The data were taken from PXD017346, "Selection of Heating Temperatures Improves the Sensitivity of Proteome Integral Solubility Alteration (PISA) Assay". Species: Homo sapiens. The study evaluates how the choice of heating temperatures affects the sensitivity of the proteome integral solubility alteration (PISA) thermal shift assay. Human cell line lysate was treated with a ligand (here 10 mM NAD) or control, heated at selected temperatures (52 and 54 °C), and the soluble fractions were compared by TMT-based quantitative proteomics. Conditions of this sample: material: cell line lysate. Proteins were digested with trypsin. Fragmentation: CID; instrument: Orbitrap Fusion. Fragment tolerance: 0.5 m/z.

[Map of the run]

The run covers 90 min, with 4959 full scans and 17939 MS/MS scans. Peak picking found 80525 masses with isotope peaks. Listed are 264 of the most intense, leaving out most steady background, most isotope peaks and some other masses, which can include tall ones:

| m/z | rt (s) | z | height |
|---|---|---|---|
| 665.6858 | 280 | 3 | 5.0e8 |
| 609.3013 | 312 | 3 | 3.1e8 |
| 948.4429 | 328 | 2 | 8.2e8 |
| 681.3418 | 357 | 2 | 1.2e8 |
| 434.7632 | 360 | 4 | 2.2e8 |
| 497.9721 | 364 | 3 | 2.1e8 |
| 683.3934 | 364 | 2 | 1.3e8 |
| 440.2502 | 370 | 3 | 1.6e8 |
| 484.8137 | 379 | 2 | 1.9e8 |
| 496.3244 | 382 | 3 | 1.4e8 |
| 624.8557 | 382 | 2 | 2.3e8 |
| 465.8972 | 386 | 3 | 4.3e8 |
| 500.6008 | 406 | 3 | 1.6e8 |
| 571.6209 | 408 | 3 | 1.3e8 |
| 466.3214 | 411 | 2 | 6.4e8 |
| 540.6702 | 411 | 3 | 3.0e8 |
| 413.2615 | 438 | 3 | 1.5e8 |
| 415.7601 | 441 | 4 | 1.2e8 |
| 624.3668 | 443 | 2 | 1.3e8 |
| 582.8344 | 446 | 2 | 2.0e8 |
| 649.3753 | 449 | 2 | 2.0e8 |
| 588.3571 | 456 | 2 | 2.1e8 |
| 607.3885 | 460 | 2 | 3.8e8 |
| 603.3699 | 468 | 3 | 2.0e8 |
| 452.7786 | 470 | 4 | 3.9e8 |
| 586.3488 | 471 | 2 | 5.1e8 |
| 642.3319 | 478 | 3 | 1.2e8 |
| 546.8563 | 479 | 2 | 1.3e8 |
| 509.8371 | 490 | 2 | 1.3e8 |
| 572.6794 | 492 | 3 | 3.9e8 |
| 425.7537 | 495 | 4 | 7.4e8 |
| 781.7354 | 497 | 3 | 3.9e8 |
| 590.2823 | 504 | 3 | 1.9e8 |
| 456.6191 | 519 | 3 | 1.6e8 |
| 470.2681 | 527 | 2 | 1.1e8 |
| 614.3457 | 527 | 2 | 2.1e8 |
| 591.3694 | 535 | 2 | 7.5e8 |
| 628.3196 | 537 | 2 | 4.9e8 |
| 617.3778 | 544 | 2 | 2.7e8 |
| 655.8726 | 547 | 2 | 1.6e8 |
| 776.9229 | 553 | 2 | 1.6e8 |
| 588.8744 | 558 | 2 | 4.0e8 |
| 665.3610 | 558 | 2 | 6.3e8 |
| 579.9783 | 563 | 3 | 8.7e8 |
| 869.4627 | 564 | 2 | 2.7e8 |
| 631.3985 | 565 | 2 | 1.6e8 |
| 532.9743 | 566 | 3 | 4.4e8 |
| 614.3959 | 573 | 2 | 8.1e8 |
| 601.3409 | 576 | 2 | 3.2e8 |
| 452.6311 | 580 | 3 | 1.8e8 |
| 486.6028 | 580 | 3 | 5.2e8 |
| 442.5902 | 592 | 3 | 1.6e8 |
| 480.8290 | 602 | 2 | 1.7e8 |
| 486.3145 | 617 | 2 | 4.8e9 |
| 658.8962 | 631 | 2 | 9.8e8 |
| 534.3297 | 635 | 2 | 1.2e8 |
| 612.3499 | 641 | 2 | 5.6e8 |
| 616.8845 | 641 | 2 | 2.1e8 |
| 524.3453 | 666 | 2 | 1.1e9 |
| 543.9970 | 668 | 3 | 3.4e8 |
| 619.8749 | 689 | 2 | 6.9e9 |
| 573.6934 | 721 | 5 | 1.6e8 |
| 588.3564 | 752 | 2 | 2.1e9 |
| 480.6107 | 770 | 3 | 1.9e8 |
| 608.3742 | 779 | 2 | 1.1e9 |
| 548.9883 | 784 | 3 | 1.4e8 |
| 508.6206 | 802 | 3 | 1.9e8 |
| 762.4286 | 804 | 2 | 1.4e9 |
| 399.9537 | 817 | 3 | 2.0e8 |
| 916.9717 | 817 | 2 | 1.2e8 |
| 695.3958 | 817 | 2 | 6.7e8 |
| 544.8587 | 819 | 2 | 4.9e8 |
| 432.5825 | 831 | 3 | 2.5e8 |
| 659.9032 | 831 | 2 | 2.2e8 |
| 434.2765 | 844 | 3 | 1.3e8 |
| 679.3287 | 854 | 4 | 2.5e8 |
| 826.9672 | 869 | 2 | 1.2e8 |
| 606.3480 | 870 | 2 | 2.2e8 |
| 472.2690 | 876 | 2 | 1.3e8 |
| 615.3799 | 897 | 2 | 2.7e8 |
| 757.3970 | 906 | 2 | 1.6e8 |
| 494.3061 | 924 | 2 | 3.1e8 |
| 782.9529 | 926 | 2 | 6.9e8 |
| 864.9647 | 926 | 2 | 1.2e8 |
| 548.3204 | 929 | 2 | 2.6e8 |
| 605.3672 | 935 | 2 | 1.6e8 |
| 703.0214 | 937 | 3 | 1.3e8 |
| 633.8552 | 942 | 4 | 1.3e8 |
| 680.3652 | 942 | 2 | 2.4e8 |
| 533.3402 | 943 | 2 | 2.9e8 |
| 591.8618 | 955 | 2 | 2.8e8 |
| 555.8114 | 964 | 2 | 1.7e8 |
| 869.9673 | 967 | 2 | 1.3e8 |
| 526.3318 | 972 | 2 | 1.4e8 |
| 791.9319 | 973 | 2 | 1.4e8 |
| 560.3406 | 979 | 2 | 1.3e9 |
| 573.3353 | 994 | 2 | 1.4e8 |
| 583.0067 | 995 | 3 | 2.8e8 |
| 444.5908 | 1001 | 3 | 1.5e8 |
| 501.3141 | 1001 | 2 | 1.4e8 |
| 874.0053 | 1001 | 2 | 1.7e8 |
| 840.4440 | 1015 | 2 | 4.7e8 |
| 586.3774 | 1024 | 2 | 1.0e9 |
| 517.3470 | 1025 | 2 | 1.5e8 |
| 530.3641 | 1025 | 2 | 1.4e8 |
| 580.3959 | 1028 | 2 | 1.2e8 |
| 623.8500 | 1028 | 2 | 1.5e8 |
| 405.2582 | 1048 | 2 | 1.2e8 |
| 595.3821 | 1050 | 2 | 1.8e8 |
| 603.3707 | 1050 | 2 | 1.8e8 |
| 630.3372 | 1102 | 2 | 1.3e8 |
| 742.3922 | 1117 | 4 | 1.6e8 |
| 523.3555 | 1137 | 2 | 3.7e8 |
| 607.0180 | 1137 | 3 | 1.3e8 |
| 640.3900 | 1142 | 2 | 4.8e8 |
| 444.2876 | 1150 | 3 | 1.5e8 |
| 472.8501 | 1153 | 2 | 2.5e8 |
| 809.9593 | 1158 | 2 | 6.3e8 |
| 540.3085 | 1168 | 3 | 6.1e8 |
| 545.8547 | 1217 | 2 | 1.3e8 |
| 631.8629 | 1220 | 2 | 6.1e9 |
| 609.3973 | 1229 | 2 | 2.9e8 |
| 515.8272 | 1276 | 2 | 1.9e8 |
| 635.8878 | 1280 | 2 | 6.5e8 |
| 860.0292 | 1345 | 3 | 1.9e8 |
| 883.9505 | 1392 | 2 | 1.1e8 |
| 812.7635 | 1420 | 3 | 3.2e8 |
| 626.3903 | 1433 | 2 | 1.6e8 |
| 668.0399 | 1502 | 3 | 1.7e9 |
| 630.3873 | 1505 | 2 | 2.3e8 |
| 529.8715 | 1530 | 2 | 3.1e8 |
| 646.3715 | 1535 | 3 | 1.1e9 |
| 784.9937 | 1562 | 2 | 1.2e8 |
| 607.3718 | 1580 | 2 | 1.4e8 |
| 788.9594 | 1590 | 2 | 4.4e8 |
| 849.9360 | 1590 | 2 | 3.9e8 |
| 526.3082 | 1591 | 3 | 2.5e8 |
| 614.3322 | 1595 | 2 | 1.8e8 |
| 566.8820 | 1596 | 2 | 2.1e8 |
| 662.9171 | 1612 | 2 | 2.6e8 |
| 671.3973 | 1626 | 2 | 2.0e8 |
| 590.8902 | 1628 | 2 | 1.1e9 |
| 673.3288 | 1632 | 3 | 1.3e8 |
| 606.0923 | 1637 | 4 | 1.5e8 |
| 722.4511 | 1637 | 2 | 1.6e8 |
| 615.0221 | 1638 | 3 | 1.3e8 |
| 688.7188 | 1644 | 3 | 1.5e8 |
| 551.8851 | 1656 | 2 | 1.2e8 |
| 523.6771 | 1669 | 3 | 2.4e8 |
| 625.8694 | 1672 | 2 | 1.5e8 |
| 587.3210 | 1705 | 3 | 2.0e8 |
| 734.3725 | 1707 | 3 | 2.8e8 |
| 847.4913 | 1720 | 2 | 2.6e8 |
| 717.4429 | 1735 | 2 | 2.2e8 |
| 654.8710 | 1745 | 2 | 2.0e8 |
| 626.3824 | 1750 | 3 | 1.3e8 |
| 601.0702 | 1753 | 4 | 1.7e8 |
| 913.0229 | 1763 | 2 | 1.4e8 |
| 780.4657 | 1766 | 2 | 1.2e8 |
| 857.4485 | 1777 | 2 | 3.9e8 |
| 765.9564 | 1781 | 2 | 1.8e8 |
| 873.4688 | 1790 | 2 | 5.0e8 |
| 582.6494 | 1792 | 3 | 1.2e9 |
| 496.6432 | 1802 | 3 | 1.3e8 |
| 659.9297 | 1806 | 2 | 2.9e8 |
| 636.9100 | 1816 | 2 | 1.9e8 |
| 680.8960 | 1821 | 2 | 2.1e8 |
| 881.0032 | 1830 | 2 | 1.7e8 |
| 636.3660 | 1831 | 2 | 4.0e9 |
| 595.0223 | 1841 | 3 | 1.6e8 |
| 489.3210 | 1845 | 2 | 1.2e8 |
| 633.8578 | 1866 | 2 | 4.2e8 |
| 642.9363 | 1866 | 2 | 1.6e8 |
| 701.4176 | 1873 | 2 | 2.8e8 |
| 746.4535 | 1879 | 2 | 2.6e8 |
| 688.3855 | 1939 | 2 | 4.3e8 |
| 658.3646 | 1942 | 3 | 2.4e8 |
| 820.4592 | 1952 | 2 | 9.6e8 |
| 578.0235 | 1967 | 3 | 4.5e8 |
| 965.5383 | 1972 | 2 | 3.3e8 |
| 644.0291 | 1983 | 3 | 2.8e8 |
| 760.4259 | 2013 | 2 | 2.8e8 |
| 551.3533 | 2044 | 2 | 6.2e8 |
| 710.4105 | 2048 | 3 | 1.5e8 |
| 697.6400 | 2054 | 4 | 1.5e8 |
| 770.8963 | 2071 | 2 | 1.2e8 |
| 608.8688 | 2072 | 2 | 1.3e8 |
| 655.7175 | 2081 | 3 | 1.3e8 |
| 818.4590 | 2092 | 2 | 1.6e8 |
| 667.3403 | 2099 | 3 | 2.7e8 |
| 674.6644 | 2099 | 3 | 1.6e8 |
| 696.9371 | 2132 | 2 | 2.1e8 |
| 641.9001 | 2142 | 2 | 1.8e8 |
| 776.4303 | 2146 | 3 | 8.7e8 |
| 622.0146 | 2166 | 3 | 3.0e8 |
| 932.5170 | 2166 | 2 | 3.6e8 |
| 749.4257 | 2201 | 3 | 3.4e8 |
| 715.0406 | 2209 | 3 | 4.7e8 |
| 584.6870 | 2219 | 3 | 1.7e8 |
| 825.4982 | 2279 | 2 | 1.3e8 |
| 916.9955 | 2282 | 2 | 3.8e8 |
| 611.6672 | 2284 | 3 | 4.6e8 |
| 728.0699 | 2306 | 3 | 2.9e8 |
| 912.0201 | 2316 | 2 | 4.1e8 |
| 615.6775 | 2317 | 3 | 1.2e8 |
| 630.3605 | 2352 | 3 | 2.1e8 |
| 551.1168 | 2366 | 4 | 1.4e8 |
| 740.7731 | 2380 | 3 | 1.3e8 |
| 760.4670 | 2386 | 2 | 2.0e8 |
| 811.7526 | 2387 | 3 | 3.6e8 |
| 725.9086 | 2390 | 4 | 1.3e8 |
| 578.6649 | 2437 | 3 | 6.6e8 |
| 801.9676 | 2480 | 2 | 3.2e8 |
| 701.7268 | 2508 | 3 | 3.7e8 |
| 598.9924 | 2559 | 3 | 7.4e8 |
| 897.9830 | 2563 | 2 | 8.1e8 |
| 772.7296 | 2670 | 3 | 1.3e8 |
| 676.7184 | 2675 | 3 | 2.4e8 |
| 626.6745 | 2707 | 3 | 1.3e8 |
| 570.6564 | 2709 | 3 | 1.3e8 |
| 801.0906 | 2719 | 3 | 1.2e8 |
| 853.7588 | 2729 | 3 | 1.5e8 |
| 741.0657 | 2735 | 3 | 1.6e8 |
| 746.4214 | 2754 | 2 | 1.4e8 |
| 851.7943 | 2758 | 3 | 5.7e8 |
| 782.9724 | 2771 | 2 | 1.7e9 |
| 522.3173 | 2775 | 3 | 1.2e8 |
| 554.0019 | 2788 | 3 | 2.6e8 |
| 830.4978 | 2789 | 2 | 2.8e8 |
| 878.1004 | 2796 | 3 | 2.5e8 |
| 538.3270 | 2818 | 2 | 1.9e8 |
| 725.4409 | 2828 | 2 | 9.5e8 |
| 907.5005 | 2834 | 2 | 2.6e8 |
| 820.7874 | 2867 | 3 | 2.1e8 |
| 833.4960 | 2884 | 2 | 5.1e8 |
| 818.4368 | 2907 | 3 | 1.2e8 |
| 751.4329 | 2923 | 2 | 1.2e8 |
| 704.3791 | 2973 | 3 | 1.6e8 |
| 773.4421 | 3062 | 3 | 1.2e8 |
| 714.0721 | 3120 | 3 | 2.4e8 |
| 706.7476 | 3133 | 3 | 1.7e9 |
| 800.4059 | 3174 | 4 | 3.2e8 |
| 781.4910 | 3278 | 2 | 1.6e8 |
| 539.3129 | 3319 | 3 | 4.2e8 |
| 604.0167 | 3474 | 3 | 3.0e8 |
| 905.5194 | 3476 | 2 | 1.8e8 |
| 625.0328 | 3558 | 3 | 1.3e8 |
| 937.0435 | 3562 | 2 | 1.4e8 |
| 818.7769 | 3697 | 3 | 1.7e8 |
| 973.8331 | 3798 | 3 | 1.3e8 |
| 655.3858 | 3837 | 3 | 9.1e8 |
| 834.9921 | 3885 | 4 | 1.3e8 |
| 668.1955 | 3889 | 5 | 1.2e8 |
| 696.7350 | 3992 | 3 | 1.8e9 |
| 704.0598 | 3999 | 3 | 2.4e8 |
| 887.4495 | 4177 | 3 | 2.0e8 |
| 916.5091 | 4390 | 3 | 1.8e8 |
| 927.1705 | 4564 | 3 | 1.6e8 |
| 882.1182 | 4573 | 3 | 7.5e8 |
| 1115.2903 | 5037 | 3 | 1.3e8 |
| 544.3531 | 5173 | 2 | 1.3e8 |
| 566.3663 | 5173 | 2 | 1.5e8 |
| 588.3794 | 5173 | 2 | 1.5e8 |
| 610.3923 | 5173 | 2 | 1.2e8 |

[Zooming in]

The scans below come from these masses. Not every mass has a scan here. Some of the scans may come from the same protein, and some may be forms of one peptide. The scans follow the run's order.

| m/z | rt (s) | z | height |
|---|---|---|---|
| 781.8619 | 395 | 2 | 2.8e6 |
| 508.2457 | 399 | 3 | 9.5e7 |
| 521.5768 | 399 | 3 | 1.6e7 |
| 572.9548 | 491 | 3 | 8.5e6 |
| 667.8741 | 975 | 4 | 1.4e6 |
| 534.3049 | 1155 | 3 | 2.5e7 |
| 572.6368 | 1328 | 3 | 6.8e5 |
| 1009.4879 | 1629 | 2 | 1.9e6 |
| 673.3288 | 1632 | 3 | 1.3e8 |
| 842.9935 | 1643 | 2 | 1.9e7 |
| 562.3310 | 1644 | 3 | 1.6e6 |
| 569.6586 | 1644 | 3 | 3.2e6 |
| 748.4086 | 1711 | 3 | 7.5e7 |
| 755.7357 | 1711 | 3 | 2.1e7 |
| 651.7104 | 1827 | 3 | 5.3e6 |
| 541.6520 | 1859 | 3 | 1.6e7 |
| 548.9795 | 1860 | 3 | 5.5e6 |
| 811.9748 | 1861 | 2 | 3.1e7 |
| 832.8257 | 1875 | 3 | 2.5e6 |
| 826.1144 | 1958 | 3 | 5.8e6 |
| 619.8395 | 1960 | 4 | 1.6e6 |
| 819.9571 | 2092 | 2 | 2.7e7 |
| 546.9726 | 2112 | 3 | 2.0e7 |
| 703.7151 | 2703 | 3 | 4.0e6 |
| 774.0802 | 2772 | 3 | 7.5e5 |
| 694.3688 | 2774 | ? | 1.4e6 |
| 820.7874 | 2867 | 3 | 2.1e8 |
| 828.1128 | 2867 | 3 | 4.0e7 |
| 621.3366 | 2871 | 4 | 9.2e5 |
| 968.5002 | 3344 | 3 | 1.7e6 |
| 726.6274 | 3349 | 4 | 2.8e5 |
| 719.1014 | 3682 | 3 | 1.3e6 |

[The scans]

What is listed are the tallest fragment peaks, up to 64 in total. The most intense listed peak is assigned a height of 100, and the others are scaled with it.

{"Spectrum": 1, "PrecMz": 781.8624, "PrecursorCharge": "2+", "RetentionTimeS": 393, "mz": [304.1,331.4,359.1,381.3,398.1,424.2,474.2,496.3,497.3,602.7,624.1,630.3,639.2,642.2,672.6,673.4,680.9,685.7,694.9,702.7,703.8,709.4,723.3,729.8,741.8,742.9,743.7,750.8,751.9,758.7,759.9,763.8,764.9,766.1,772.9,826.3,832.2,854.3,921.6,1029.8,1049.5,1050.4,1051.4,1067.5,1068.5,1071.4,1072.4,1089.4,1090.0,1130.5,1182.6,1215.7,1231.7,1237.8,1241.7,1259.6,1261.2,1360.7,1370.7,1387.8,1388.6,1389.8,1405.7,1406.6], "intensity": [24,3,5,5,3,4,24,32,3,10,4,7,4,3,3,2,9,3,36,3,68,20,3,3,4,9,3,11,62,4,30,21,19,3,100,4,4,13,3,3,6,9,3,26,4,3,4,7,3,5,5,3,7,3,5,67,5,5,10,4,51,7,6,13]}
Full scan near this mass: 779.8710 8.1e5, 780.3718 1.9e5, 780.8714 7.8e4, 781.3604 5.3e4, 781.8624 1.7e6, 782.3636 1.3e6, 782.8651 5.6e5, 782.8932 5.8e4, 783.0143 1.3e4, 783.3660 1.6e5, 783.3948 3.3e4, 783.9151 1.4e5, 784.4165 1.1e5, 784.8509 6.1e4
Marked peaks:
ion	m/z
y2	304.1
y5	709.4
y8	1067.5
y9	1182.6
b1	381.3
b2	496.3
b5	854.3
b7	1130.5
b8	1259.6
b9	1388.6
y8-H2O	1049.5
y8-NH3	1050.4
b8-H2O	1241.7
b9-H2O	1370.7
a8	1231.7
a9	1360.7
parent-H2O++	772.9
b2 isotope	497.3
y8-NH3 isotope	1051.4
y8 isotope	1068.5
b9 isotope	1389.8
Leading candidate: [TMT6plex]-EDQTEYLEER with a sodium ion in place of a proton (+21.982 Da) (unlocalised)
How sure: fairly high

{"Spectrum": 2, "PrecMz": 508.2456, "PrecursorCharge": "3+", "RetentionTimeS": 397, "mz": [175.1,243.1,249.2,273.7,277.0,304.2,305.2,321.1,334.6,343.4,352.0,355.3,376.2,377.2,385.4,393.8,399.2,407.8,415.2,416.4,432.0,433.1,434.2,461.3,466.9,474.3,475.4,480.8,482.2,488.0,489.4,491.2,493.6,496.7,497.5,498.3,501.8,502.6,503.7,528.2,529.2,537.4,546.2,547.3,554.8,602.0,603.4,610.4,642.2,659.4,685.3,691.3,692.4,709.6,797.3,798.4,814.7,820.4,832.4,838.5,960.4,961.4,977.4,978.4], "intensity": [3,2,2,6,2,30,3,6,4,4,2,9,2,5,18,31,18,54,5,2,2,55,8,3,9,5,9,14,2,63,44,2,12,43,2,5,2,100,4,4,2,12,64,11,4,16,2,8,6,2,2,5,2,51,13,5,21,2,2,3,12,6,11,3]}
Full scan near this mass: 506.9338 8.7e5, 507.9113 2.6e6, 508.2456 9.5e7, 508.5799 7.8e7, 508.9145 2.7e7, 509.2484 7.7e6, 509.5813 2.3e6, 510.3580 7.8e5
Marked peaks:
ion	m/z
y1	175.1
y2	304.2
y3	433.1
y4	546.2
y4++	273.7
y5	709.6
y5++	355.3
y6	838.5
y7++	461.3
b2	474.3
b5++	407.8
b6	977.4
b6++	489.4
b8++	610.4
y3-H2O	415.2
y4-H2O	528.2
y5-H2O	691.3
y6-H2O	820.4
b6-NH3	960.4
parent-H2O+++	502.6
y3 isotope	434.2
y4-H2O isotope	529.2
y4 isotope	547.3
y5-H2O isotope	692.4
b6-NH3 isotope	961.4
b6 isotope	978.4
Leading candidate: [TMT6plex]-EDQT[Dehydrated]EYLEER
How sure: medium
Lower-ranked matches: [TMT6plex]-EDQTE[Dehydrated]YLEER - very low
Localization is not certain.

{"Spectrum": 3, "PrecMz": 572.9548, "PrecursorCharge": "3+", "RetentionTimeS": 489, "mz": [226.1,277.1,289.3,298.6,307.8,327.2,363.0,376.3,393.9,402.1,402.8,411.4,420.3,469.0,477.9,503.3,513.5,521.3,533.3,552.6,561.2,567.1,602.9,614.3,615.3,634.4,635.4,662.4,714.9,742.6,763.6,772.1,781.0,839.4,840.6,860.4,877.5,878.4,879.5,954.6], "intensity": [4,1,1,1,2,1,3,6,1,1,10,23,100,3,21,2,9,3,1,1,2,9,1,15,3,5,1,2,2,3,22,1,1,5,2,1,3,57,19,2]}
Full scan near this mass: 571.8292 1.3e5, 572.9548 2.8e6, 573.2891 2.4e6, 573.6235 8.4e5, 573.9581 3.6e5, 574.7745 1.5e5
Marked peaks:
ion	m/z
y3	376.3
y4	513.5
y5	614.3
y5++	307.8
y6	742.6
y7	839.4
y7++	420.3
b3	521.3
b4	634.4
b6	878.4
y7-H2O++	411.4
y8++ or y12+++	477.9
b5 or b12-NH3++	763.6
parent-H2O+++	567.1
y5 isotope	615.3
b4 isotope	635.4
y7 isotope	840.6
b6 isotope	879.5
Leading candidate: [TMT6plex]-GFSLEDPQTHSNR
How sure: high

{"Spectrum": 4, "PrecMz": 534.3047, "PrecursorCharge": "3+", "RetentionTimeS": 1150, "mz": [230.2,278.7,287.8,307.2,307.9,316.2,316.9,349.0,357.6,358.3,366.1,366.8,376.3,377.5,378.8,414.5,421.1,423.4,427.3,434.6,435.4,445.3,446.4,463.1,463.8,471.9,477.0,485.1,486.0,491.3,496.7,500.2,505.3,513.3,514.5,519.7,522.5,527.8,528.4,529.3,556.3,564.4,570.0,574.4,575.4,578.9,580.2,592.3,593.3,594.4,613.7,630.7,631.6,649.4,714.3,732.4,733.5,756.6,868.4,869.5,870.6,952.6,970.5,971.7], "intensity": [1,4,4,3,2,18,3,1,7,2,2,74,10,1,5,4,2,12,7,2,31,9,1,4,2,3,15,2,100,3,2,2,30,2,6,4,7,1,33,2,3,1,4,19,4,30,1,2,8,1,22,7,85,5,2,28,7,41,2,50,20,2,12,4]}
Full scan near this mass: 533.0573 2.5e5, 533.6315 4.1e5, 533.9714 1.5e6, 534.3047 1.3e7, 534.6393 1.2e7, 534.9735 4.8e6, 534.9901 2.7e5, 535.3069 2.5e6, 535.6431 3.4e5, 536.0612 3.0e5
Marked peaks: nothing assigned
Leading candidate: no reliable match

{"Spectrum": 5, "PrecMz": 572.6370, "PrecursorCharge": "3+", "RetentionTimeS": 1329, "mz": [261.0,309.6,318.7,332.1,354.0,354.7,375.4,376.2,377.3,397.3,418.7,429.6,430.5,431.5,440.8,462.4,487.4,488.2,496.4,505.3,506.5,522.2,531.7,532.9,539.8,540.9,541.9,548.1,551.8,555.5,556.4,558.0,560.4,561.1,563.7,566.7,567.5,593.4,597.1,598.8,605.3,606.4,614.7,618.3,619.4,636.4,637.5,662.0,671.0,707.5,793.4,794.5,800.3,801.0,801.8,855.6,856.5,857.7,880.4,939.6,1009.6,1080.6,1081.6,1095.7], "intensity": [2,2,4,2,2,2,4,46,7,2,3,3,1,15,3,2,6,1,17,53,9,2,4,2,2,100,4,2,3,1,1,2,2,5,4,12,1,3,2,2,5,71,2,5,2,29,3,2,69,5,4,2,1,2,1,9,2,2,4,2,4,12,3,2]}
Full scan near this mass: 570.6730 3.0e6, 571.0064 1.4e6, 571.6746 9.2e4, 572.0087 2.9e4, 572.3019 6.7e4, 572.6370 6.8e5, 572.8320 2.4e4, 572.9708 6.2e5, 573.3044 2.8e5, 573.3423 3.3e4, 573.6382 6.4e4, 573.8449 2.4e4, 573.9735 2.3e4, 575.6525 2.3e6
Marked peaks:
ion	m/z
y1	376.2
y2	505.3
y3	636.4
y3++	318.7
y4	707.5
y5++	418.7
b3	593.4
b5	793.4
b6	880.4
b6++	440.8
b7	1009.6
b8	1080.6
b8++	540.9
b9++	606.4
b10++	671.0
y2-H2O	487.4
b7-H2O++	496.4
parent-H2O+++	566.7
y1 isotope	377.3
y3 isotope	637.5
b5 isotope	794.5
b8 isotope	1081.6
Leading candidate: [TMT6plex]-YAESLSEAMEK[TMT6plex]
How sure: high

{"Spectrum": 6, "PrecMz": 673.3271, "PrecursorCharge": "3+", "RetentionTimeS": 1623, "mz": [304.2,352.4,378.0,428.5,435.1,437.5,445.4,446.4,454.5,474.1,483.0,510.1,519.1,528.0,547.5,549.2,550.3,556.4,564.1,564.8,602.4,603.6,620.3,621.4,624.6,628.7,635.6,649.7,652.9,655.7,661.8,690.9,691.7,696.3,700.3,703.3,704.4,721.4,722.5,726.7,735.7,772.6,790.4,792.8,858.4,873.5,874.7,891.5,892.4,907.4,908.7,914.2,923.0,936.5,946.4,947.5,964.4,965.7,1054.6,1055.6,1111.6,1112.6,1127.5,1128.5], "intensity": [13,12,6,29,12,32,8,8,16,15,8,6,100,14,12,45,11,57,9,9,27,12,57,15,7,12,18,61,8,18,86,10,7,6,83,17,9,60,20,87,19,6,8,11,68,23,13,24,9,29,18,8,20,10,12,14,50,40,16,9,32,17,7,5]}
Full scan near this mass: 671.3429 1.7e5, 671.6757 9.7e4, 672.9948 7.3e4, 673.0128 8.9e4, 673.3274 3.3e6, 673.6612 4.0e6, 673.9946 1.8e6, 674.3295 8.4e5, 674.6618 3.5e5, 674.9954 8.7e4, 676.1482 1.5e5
Marked peaks:
ion	m/z
y2	304.2
y3	435.1
y4	549.2
y5	620.3
y6	721.4
y7	907.4
y7++	454.5
y8	964.4
y8++	483.0
y9	1127.5
y9++	564.1
b3	602.4
b5	790.4
b6	891.5
b7	1054.6
b7++	528.0
b8	1111.6
b8++	556.4
b9++	649.7
b10++	700.3
b11++	735.7
b12++	792.8
y8-H2O	946.4
b6-H2O	873.5
b7-H2O++	519.1
b8-H2O++	547.5
b10-H2O++	690.9
b4 or y6-H2O	703.3
y4 isotope	550.3
b3 isotope	603.6
y5 isotope	621.4
y6 isotope	722.5
b6-H2O isotope	874.7
b6 isotope	892.4
b7 isotope	1055.6
b8 isotope	1112.6
y9 isotope	1128.5
Leading candidate: [TMT6plex]-C[Carbamidomethyl]IVTSTYGWTANMER
How sure: high

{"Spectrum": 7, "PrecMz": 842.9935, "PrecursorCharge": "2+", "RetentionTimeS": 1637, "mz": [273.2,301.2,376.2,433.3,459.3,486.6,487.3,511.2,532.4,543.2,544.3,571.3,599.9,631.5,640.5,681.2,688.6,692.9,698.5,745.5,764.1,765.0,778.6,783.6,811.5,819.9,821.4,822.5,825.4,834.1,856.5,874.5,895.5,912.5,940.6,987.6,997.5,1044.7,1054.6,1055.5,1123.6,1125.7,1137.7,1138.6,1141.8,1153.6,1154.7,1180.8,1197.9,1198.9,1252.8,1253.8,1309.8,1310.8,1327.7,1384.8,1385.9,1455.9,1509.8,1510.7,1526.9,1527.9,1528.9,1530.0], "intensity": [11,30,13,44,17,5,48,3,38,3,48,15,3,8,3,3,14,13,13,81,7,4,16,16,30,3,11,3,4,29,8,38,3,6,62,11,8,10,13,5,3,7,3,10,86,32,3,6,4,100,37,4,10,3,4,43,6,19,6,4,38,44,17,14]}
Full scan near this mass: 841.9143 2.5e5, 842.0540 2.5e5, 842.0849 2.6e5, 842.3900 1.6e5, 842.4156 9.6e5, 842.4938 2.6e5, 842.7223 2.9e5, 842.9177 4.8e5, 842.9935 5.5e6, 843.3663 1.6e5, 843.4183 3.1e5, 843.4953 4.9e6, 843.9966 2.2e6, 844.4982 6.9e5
Marked peaks:
ion	m/z
y1	376.2
y2	433.3
y3	532.4
y4	631.5
y5	688.6
y6	745.5
y7	874.5
y8	987.6
y9	1044.7
y10	1141.8
y10++	571.3
y11	1198.9
y11++	599.9
y12	1384.8
y12++	692.9
b1	301.2
b2	487.3
b3	544.3
b5	698.5
b6	811.5
b7	940.6
b8	997.5
b9	1054.6
b10	1153.6
b11	1252.8
b12	1309.8
y7-H2O	856.5
y11-H2O	1180.8
a1	273.2
a2	459.3
a6	783.6
a7	912.5
a10	1125.7
parent-H2O++	834.1
b9 isotope	1055.5
b10 isotope	1154.7
b11 isotope	1253.8
b12 isotope	1310.8
y12 isotope	1385.9
Leading candidate: [TMT6plex]-AWGPGLEGGVVGK[TMT6plex]
How sure: high

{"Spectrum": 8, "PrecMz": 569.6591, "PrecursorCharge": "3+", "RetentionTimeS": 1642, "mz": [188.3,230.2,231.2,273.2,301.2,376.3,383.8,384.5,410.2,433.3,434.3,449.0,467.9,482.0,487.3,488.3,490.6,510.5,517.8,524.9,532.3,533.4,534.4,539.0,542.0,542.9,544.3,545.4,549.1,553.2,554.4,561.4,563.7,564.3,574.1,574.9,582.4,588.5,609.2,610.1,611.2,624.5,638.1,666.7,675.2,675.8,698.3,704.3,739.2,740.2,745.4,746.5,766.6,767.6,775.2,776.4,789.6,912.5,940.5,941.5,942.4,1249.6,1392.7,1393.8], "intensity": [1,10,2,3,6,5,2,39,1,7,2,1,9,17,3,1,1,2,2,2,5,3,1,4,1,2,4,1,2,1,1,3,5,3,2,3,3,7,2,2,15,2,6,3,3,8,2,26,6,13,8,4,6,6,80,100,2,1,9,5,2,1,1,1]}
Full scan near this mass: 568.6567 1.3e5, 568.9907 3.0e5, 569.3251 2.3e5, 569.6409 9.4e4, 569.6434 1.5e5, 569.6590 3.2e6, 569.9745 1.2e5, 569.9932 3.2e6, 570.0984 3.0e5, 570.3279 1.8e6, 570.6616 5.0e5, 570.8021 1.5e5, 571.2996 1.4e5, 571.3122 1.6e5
Marked peaks: nothing assigned
Leading candidate: not identified

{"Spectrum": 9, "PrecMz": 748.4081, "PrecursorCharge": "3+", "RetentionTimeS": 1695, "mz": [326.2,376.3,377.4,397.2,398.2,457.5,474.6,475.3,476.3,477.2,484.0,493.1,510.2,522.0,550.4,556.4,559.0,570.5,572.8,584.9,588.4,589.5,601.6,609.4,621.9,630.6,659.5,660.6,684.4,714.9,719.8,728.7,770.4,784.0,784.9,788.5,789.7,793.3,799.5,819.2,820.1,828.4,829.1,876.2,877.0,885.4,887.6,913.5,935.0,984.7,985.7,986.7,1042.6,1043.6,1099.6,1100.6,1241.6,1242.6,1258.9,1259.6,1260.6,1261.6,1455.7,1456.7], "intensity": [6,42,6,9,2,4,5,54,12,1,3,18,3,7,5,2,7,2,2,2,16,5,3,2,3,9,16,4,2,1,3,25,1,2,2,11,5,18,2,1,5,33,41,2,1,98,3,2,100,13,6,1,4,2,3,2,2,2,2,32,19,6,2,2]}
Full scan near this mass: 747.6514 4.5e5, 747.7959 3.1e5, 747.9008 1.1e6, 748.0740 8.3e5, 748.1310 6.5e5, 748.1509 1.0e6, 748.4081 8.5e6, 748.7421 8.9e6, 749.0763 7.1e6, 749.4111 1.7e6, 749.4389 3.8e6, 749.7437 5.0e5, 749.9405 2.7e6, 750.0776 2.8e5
Marked peaks:
ion	m/z
y1	376.3
y2	475.3
y3	588.4
y4	659.5
y5	788.5
y6	887.6
y7	984.7
y7++	493.1
y8++	572.8
y9++	601.6
b3	556.4
b4	684.4
b6	913.5
b7	1042.6
b8	1099.6
b8++	550.4
b9	1259.6
b9++	630.6
b11	1455.7
b11++	728.7
b12++	793.3
b13++	828.4
b14++	885.4
b15++	935.0
b9-H2O	1241.6
b12-H2O++	784.0
y1 isotope	377.4
y2 isotope	476.3
y3 isotope	589.5
y4 isotope	660.6
y7 isotope	985.7
b7 isotope	1043.6
b8 isotope	1100.6
b9 isotope	1260.6
b11 isotope	1456.7
Leading candidate: [TMT6plex]-VQVQDNEGC[Carbamidomethyl]PVEALVK[TMT6plex]
How sure: high

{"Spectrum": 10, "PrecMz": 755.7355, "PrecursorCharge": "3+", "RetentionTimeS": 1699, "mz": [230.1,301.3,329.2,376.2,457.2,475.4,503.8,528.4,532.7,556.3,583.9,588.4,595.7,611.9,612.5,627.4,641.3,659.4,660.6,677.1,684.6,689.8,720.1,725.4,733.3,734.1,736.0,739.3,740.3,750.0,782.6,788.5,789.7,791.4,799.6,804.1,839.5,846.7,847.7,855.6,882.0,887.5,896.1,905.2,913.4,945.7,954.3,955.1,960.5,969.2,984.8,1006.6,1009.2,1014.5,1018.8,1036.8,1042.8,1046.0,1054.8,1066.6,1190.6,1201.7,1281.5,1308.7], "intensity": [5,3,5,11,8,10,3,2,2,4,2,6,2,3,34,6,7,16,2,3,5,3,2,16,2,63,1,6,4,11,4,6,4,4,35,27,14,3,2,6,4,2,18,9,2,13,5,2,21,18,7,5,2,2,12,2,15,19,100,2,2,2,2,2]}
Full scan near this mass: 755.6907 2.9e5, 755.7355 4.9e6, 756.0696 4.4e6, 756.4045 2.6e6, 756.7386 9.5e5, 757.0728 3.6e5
Marked peaks: nothing assigned
Leading candidate: no peptide assigned

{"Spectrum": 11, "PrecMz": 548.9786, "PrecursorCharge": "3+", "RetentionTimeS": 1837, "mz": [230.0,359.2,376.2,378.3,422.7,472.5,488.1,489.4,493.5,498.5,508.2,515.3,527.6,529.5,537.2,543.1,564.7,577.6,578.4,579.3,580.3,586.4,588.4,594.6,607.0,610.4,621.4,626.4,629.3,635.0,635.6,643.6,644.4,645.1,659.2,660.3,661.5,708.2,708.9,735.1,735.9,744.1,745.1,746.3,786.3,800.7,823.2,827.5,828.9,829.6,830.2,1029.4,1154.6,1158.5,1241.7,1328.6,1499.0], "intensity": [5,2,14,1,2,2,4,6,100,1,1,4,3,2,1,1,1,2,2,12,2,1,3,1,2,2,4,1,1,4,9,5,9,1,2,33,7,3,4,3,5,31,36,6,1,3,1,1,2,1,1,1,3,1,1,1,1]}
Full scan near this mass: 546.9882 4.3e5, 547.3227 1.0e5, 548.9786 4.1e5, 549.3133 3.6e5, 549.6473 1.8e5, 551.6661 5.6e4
Marked peaks: nothing assigned
Leading candidate: unassigned

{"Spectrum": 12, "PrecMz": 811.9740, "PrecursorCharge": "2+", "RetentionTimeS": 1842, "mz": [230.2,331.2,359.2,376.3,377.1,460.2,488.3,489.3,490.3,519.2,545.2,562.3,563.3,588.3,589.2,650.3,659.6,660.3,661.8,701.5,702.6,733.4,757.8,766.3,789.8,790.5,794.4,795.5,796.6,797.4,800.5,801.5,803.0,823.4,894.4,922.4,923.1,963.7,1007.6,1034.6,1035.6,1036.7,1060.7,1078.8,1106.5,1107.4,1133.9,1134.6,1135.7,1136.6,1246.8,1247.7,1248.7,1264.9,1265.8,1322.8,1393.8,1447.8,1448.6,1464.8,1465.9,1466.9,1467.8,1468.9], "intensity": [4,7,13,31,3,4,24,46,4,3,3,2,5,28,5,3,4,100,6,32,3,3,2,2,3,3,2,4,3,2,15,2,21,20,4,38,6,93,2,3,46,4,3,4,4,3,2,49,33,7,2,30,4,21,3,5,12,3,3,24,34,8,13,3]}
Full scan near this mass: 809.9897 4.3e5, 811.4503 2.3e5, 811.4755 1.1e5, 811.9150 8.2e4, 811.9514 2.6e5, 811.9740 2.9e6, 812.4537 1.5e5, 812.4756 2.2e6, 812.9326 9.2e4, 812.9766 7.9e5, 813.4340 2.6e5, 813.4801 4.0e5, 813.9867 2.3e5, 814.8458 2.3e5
Marked peaks:
ion	m/z
y1	376.3
y2	489.3
y3	588.3
y4	701.5
y5	800.5
y6	963.7
y7	1078.8
y8	1135.7
y9	1264.9
b1	359.2
b2	488.3
b3	545.2
b4	660.3
b5	823.4
b6	922.4
b7	1035.6
b8	1134.6
b9	1247.7
y7-H2O	1060.7
y9-H2O	1246.8
a1	331.2
a7	1007.6
parent-H2O++	803.0
y2 isotope	490.3
y3 isotope	589.2
y4 isotope	702.6
y5 isotope	801.5
b7 isotope	1036.7
y8 isotope	1136.6
b9 isotope	1248.7
y9 isotope	1265.8
Leading candidate: [TMT6plex]-EEGDYVLVLK[TMT6plex]
How sure: high

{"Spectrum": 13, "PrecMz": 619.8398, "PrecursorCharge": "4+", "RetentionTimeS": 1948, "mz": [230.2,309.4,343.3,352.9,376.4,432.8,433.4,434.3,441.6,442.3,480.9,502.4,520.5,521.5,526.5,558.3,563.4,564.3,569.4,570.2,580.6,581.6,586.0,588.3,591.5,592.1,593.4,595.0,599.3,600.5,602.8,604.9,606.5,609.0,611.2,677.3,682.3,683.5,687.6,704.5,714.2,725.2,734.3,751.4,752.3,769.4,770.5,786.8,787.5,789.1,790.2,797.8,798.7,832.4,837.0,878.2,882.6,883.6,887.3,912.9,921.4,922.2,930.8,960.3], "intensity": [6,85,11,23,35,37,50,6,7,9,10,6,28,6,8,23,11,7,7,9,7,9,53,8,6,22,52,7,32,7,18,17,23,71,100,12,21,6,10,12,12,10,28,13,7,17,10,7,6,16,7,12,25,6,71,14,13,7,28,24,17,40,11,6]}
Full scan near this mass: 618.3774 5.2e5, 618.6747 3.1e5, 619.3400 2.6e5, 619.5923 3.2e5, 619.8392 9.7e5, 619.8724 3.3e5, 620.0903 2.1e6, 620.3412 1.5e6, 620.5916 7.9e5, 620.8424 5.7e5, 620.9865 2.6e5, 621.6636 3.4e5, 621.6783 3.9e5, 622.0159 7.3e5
Marked peaks:
ion	m/z
y1	376.4
y2	433.4
y3	520.5
y4++	309.4
y5	704.5
y5++	352.9
y10++	602.8
y12++	734.3
b1	343.3
b3	569.4
b5	769.4
b6	882.6
b10++	687.6
b14++	887.3
b15++	930.8
y3-H2O	502.4
b5-H2O	751.4
b11-H2O++	714.2
b14-H2O++	878.2
y2 isotope	434.3
y3 isotope	521.5
b5-H2O isotope	752.3
b5 isotope	770.5
b6 isotope	883.6
Leading candidate: [TMT6plex]-IPEISIQDM[Oxidation]TAQVTSPSGK[TMT6plex]
How sure: high

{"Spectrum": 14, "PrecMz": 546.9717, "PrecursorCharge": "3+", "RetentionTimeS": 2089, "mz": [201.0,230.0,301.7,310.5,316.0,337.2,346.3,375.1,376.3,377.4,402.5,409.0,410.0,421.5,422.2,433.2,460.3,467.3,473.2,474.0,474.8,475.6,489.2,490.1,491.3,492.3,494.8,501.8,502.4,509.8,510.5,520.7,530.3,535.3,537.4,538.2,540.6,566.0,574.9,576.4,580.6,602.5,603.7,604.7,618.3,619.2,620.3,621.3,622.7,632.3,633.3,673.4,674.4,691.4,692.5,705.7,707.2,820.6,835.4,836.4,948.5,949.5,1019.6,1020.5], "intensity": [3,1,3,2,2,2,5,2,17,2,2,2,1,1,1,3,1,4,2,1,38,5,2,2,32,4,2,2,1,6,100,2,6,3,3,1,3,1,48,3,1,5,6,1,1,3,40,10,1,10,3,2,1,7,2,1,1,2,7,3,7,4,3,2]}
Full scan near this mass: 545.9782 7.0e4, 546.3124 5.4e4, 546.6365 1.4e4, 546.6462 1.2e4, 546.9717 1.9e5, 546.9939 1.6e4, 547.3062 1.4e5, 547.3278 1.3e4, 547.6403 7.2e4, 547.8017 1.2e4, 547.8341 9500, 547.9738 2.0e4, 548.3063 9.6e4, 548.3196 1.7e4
Marked peaks:
ion	m/z
y1	376.3
y2	491.3
y3	620.3
y4	691.4
y4++	346.3
y6++	467.3
b3	619.2
b5	835.4
b6	948.5
b6++	474.8
b7	1019.6
b8++	574.9
y2-H2O	473.2
y4-H2O	673.4
b7++ or y7++	510.5
y1 isotope	377.4
y2 isotope	492.3
y3 isotope	621.3
y4-H2O isotope	674.4
y4 isotope	692.5
b5 isotope	836.4
b6 isotope	949.5
Leading candidate: [TMT6plex]-ELFSELAEDK[TMT6plex]
How sure: high

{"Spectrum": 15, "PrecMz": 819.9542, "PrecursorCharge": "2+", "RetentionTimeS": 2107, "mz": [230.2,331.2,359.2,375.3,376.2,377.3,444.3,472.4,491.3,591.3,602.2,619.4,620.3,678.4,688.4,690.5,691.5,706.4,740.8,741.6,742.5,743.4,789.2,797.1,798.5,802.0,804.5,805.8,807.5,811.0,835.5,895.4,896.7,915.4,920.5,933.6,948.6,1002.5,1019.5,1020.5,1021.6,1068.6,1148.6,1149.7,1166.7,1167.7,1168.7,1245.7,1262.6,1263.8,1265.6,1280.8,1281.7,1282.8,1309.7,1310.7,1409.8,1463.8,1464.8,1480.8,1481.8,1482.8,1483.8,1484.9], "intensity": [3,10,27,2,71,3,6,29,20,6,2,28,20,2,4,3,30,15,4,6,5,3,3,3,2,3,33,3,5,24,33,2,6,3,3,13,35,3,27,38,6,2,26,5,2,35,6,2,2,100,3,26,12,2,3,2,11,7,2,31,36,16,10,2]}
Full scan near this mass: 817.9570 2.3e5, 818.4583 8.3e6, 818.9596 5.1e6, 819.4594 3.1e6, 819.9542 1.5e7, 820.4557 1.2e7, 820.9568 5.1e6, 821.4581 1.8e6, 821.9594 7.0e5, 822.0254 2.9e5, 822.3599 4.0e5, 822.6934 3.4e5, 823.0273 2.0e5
Same neutral mass as scan 14, at another charge and at about the same time. The peaks in common include that scan's b3, b5, b6, b7, y1, y2, y3 and y4.
Marked peaks:
ion	m/z
y1	376.2
y2	491.3
y3	620.3
y4	691.5
y5	804.5
y6	933.6
y7	1020.5
y8	1167.7
y9	1280.8
b1	359.2
b2	472.4
b3	619.4
b4	706.4
b5	835.5
b6	948.6
b7	1019.5
b8	1148.6
b9	1263.8
y9-H2O	1262.6
b4-H2O	688.4
b9-H2O	1245.7
a1	331.2
a2	444.3
a3	591.3
a4	678.4
a5	807.5
a6	920.5
parent-H2O++	811.0
y1 isotope	377.3
y7 isotope	1021.6
y8 isotope	1168.7
y9 isotope	1281.7
Leading candidate: [TMT6plex]-ELFSELAEDK[TMT6plex]
How sure: high

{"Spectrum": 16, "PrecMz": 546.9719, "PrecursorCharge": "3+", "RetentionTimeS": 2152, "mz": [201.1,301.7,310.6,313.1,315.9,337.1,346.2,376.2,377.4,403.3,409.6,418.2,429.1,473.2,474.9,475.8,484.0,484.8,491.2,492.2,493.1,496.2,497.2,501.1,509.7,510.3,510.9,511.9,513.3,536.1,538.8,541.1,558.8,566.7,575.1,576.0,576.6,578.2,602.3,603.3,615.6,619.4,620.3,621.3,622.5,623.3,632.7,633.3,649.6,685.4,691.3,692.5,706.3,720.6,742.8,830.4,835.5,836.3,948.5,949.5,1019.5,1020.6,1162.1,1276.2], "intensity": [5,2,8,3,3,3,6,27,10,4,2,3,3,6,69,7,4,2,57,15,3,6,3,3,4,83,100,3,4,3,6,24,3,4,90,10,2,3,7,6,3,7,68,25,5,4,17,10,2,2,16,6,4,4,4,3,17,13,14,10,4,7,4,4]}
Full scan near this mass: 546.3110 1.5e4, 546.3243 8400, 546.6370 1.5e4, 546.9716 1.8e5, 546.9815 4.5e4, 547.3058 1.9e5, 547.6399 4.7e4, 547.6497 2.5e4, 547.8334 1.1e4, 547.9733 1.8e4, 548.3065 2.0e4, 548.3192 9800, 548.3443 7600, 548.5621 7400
Same neutral mass as scan 15, at another charge. Recurring here: that scan's b5, b6, b7, y1, y2, y3, y4 and y7.
Marked peaks:
ion	m/z
y1	376.2
y2	491.2
y3	620.3
y4	691.3
y4++	346.2
y7	1020.6
y7++	510.9
b3	619.4
b4	706.3
b5	835.5
b6	948.5
b6++	474.9
b7	1019.5
b7++	510.3
b8++	575.1
y3++ or b3++	310.6
b9++ or y9-NH3++	632.7
parent-H2O+++	541.1
y1 isotope	377.4
y2 isotope	492.2
y3 isotope	621.3
y4 isotope	692.5
b6 isotope	949.5
Leading candidate: [TMT6plex]-ELFSELAEDK[TMT6plex]
How sure: high

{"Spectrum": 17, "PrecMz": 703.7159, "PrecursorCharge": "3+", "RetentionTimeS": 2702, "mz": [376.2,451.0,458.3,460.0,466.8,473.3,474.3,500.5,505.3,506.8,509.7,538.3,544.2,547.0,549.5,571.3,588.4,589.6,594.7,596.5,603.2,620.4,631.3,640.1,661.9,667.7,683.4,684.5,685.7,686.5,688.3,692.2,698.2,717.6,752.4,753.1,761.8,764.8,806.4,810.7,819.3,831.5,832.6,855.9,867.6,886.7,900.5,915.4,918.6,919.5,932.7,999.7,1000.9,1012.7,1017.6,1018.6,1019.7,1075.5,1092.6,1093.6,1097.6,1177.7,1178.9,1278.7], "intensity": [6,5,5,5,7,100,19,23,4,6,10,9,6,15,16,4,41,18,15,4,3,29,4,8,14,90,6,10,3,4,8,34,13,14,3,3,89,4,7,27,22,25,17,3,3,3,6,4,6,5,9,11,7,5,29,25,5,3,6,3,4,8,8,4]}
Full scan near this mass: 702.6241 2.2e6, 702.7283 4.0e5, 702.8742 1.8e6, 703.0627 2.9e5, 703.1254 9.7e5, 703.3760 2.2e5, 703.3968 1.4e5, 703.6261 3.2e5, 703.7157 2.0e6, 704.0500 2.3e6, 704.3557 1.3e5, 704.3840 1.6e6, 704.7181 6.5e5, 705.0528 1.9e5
Marked peaks:
ion	m/z
y1	376.2
y2	473.3
y3	588.4
y4	717.6
y6	932.7
y6++	466.8
y7	1092.6
y7++	547.0
y8++	596.5
b4	684.5
b6	918.6
b7	1017.6
b7++	509.7
b8	1177.7
b11++	761.8
b12++	819.3
b13++	867.6
y6-NH3	915.4
b6-H2O	900.5
b7-H2O	999.7
b7-H2O++	500.5
b9++ or y9++	640.1
y5 or b5	831.5
y2 isotope	474.3
b4 isotope	685.7
y7 isotope	1093.6
Leading candidate: [TMT6plex]-VIELFSVC[Carbamidomethyl]TNEDPK[TMT6plex]
How sure: high

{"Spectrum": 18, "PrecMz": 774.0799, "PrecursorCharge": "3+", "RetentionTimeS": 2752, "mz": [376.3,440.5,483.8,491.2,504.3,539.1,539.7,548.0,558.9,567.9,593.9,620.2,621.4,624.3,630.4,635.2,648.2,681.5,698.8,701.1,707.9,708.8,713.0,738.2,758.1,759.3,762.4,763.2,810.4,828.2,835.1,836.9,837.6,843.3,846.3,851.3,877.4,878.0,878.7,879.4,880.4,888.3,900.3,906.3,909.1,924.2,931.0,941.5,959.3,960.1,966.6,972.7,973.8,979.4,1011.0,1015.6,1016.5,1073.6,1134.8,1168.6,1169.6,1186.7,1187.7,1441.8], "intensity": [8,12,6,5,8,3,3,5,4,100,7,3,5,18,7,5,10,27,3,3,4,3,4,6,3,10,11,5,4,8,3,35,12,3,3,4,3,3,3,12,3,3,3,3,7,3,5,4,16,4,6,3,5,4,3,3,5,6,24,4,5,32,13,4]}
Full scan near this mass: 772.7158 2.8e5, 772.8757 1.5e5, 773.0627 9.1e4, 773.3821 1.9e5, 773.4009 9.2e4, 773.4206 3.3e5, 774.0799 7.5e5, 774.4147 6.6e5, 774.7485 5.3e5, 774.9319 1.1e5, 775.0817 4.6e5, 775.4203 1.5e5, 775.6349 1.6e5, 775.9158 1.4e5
Marked peaks:
ion	m/z
y1	376.3
y2	504.3
y5	879.4
y5++	440.5
y6	966.6
y8	1134.8
y8++	567.9
y9++	624.3
y10++	681.5
y11++	738.2
y13++	836.9
y15++	931.0
y16++	1011.0
b6	648.2
b8	846.3
b9	959.3
b10	1073.6
b11	1186.7
b11++	593.9
b14	1441.8
b17++	909.1
b6-H2O	630.4
b11-H2O	1168.6
y5 isotope	880.4
b9 isotope	960.1
b11 isotope	1187.7
Leading candidate: SVLC[Carbamidomethyl]STPTINIPASPFMQK[TMT6plex]
How sure: high

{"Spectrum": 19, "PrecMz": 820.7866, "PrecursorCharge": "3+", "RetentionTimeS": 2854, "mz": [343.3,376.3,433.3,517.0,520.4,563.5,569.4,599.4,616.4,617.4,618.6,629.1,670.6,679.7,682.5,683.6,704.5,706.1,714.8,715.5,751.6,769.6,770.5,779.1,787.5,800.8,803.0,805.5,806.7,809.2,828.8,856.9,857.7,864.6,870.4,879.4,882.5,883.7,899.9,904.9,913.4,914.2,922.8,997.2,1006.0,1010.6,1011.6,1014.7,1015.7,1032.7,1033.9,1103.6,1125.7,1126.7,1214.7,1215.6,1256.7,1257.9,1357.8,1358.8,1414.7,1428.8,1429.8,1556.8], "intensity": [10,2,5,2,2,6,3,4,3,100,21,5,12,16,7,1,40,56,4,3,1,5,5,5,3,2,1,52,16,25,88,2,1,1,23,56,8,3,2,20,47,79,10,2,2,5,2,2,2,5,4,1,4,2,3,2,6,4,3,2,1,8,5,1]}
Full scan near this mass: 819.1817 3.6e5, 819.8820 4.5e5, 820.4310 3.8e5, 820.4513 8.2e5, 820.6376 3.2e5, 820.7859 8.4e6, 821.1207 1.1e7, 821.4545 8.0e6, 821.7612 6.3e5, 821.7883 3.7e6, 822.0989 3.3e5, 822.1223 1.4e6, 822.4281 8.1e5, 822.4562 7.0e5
Compared with scan 13, this peptide measures about 15.99 Da lighter. The peaks in common include scan 13's b1, b3, b5, b6, y1, y2, y3 and y5. Shifted by that mass, divided by the ion's charge: scan 13's b10++ to 679.7, b14++ to 879.4, b15++ to 922.8.
Marked peaks:
ion	m/z
y1	376.3
y2	433.3
y3	520.4
y4	617.4
y5	704.5
y6	805.5
y8	1032.7
y9	1103.6
b1	343.3
b3	569.4
b4	682.5
b5	769.6
b6	882.5
b7	1010.6
b8	1125.7
b9	1256.7
b9++	629.1
b10	1357.8
b10++	679.7
b11	1428.8
b12	1556.8
b12++	779.1
b13++	828.8
b14++	879.4
b15++	922.8
y4-H2O	599.4
y6-H2O	787.5
b10-H2O++	670.6
b11-H2O++	706.1
b15-H2O++	913.4
b14-H2O++ or b14-NH3++	870.4
y4 isotope	618.6
b4 isotope	683.6
b6 isotope	883.7
b7 isotope	1011.6
b8 isotope	1126.7
b9 isotope	1257.9
b10 isotope	1358.8
b11 isotope	1429.8
Leading candidate: [TMT6plex]-IPEISIQDMTAQVTSPSGK[TMT6plex]
How sure: high

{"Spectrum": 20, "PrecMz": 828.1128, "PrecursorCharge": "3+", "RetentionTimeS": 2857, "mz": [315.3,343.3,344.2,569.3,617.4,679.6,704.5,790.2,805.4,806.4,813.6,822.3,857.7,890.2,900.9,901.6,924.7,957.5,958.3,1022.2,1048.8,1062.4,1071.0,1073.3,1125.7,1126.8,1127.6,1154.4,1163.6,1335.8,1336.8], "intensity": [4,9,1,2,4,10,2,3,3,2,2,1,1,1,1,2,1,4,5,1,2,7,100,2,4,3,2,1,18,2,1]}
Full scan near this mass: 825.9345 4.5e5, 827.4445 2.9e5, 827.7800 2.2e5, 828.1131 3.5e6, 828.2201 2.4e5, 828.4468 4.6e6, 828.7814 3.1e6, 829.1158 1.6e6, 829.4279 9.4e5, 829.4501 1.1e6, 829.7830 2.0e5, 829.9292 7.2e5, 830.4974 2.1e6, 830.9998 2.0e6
Relative to scan 19, the neutral mass is about 21.98 Da heavier. The peaks in common include that scan's b1, b3, y4 and y6. Shifted by that mass, divided by the ion's charge: scan 19's b12++ to 790.2.
Marked peaks:
ion	m/z
y4	617.4
y6	805.4
y11	1335.8
y16++	957.5
y18++	1071.0
b1	343.3
b3	569.3
b12++	790.2
a1	315.3
y6 isotope	806.4
y11 isotope	1336.8
Leading candidate: [TMT6plex]-IPEISIQDMTAQVTSPSGK[TMT6plex] and a sodium ion in place of a proton (+21.982 Da), position not fixed by the fragments
How sure: fairly high

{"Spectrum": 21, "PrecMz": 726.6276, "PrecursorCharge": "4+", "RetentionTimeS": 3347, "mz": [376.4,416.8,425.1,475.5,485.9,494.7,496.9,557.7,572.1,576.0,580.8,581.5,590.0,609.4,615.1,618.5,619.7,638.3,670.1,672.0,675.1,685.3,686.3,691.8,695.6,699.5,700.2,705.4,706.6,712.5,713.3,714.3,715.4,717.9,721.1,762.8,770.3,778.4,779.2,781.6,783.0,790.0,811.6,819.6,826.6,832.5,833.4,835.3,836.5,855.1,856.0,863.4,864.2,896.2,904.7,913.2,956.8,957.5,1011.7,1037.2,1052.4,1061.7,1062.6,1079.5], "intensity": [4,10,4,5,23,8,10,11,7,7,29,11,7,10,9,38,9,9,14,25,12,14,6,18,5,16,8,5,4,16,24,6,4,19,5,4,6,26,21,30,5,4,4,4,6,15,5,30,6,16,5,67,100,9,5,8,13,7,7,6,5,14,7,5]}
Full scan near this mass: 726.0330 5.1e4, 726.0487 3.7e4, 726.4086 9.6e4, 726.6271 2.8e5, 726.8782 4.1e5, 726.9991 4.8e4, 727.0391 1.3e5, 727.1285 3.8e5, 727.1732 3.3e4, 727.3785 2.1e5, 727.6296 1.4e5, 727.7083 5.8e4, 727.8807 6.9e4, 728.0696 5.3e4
Marked peaks:
ion	m/z
y10++	615.1
y11++	672.0
y14++	835.3
y15++	863.4
y16++	913.2
y17++	956.8
y17+++	638.3
b4	685.3
b5	832.5
b7	1079.5
b9++	618.5
b12++	781.6
y13++ or y20+++	778.4
b4 isotope	686.3
b5 isotope	833.4
Leading candidate: [TMT6plex]-VQDLFC[Carbamidomethyl]SVGLNVNNPHFLIM[Oxidation]QGR
How sure: high

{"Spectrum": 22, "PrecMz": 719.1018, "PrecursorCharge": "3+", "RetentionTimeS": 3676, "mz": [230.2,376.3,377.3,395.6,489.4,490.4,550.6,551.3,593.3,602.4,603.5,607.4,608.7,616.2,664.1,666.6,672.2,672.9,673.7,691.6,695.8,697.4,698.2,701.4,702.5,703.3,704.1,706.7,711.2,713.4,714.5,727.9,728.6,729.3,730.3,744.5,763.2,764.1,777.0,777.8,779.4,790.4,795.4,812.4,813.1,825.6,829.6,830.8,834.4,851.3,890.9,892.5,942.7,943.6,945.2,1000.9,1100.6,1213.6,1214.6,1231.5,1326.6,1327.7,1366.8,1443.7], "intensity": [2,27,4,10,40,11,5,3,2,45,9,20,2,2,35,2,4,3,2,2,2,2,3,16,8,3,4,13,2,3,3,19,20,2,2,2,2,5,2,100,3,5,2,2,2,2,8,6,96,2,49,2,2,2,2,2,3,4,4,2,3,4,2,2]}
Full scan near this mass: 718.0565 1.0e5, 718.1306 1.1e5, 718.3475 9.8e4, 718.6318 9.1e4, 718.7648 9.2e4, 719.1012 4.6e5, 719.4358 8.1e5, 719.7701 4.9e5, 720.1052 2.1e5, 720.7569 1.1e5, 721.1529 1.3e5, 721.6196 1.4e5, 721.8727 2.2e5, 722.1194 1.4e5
Marked peaks:
ion	m/z
y1	376.3
y2	489.4
y3	602.4
y4	701.4
y5	829.6
y6	942.7
b5	790.4
b5++	395.6
b7	1100.6
b8	1213.6
b8++	607.4
b9	1326.6
b9++	664.1
b10++	727.9
b11++	777.8
b12++	834.4
b13++	890.9
parent-H2O+++	713.4
y1 isotope	377.3
y2 isotope	490.4
y3 isotope	603.5
y4 isotope	702.5
y6 isotope	943.6
Leading candidate: [TMT6plex]-RTTSDYFLLQVLLK[TMT6plex]
How sure: high

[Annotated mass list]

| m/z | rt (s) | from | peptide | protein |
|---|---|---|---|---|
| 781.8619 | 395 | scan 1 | [TMT6plex]-EDQTEYLEER and a sodium ion in place of a proton (+21.982 Da), position not fixed by the fragments | HSP90AB1 (or a close relative) |
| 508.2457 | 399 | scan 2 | [TMT6plex]-EDQT[Dehydrated]EYLEER (site uncertain) | HSP90AB1 (or a close relative) |
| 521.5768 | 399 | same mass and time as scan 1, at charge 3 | [TMT6plex]-EDQTEYLEER and a sodium ion in place of a proton (+21.982 Da), position not fixed by the fragments | HSP90AB1 (or a close relative) |
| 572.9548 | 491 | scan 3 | [TMT6plex]-GFSLEDPQTHSNR | HSP90AB1 |
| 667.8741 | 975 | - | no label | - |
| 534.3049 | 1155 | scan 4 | no label | - |
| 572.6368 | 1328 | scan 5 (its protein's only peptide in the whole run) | [TMT6plex]-YAESLSEAMEK[TMT6plex] | BLTP3A (rests on one peptide) |
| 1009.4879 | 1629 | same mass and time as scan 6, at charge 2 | [TMT6plex]-C[Carbamidomethyl]IVTSTYGWTANMER | HSP90AB1 (or a close relative) |
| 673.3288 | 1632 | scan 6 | [TMT6plex]-C[Carbamidomethyl]IVTSTYGWTANMER | HSP90AB1 (or a close relative) |
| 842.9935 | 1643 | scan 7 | [TMT6plex]-AWGPGLEGGVVGK[TMT6plex] | FLNA |
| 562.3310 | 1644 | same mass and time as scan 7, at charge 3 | [TMT6plex]-AWGPGLEGGVVGK[TMT6plex] | FLNA |
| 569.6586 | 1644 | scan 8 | no label | - |
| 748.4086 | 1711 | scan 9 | [TMT6plex]-VQVQDNEGC[Carbamidomethyl]PVEALVK[TMT6plex] | FLNA |
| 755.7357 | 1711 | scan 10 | no label | - |
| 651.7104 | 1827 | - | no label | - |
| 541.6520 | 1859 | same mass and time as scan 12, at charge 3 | [TMT6plex]-EEGDYVLVLK[TMT6plex] | MLEC |
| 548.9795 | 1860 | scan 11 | no label | - |
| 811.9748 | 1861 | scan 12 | [TMT6plex]-EEGDYVLVLK[TMT6plex] | MLEC |
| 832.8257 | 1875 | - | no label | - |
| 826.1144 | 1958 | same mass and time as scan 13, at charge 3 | [TMT6plex]-IPEISIQDM[Oxidation]TAQVTSPSGK[TMT6plex] | FLNA |
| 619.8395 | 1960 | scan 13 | [TMT6plex]-IPEISIQDM[Oxidation]TAQVTSPSGK[TMT6plex] | FLNA |
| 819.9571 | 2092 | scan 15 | [TMT6plex]-ELFSELAEDK[TMT6plex] | HSP90AB1 |
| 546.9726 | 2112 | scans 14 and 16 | [TMT6plex]-ELFSELAEDK[TMT6plex] | HSP90AB1 |
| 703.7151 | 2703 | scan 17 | [TMT6plex]-VIELFSVC[Carbamidomethyl]TNEDPK[TMT6plex] | PBK |
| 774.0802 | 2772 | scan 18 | SVLC[Carbamidomethyl]STPTINIPASPFMQK[TMT6plex] | PBK |
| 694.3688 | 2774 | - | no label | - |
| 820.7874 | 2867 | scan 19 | [TMT6plex]-IPEISIQDMTAQVTSPSGK[TMT6plex] | FLNA |
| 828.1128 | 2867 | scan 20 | [TMT6plex]-IPEISIQDMTAQVTSPSGK[TMT6plex] + a sodium ion in place of a proton (+21.982 Da) (site open) | FLNA |
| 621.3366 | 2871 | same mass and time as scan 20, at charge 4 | [TMT6plex]-IPEISIQDMTAQVTSPSGK[TMT6plex] with a sodium ion in place of a proton (+21.982 Da) (unlocalised) | FLNA |
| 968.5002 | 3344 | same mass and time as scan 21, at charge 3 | [TMT6plex]-VQDLFC[Carbamidomethyl]SVGLNVNNPHFLIM[Oxidation]QGR | SMC2 |
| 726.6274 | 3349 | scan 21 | [TMT6plex]-VQDLFC[Carbamidomethyl]SVGLNVNNPHFLIM[Oxidation]QGR | SMC2 |
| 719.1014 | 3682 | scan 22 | [TMT6plex]-RTTSDYFLLQVLLK[TMT6plex] | SAE1 |

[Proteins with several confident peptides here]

- Scans 1, 2, 3, 6, 14, 15 and 16: 4 peptides of Heat shock protein HSP 90-beta (HSP90AB1, P08238). These scans cover residues 187-196, 414-423, 590-604 and 667-679 of its 724 residues. 2 of the peptides could also come from a close relative.
- Scans 7, 9, 13, 19 and 20: 3 peptides of Filamin-A (FLNA, P21333). These scans cover residues 581-593, 709-724 and 2166-2184 of its 2647 residues.
- Scans 17 and 18: 2 peptides of Lymphokine-activated killer T-cell-originated protein kinase (PBK, Q96KB5). These scans cover residues 19-37 and 293-306 of its 322 residues.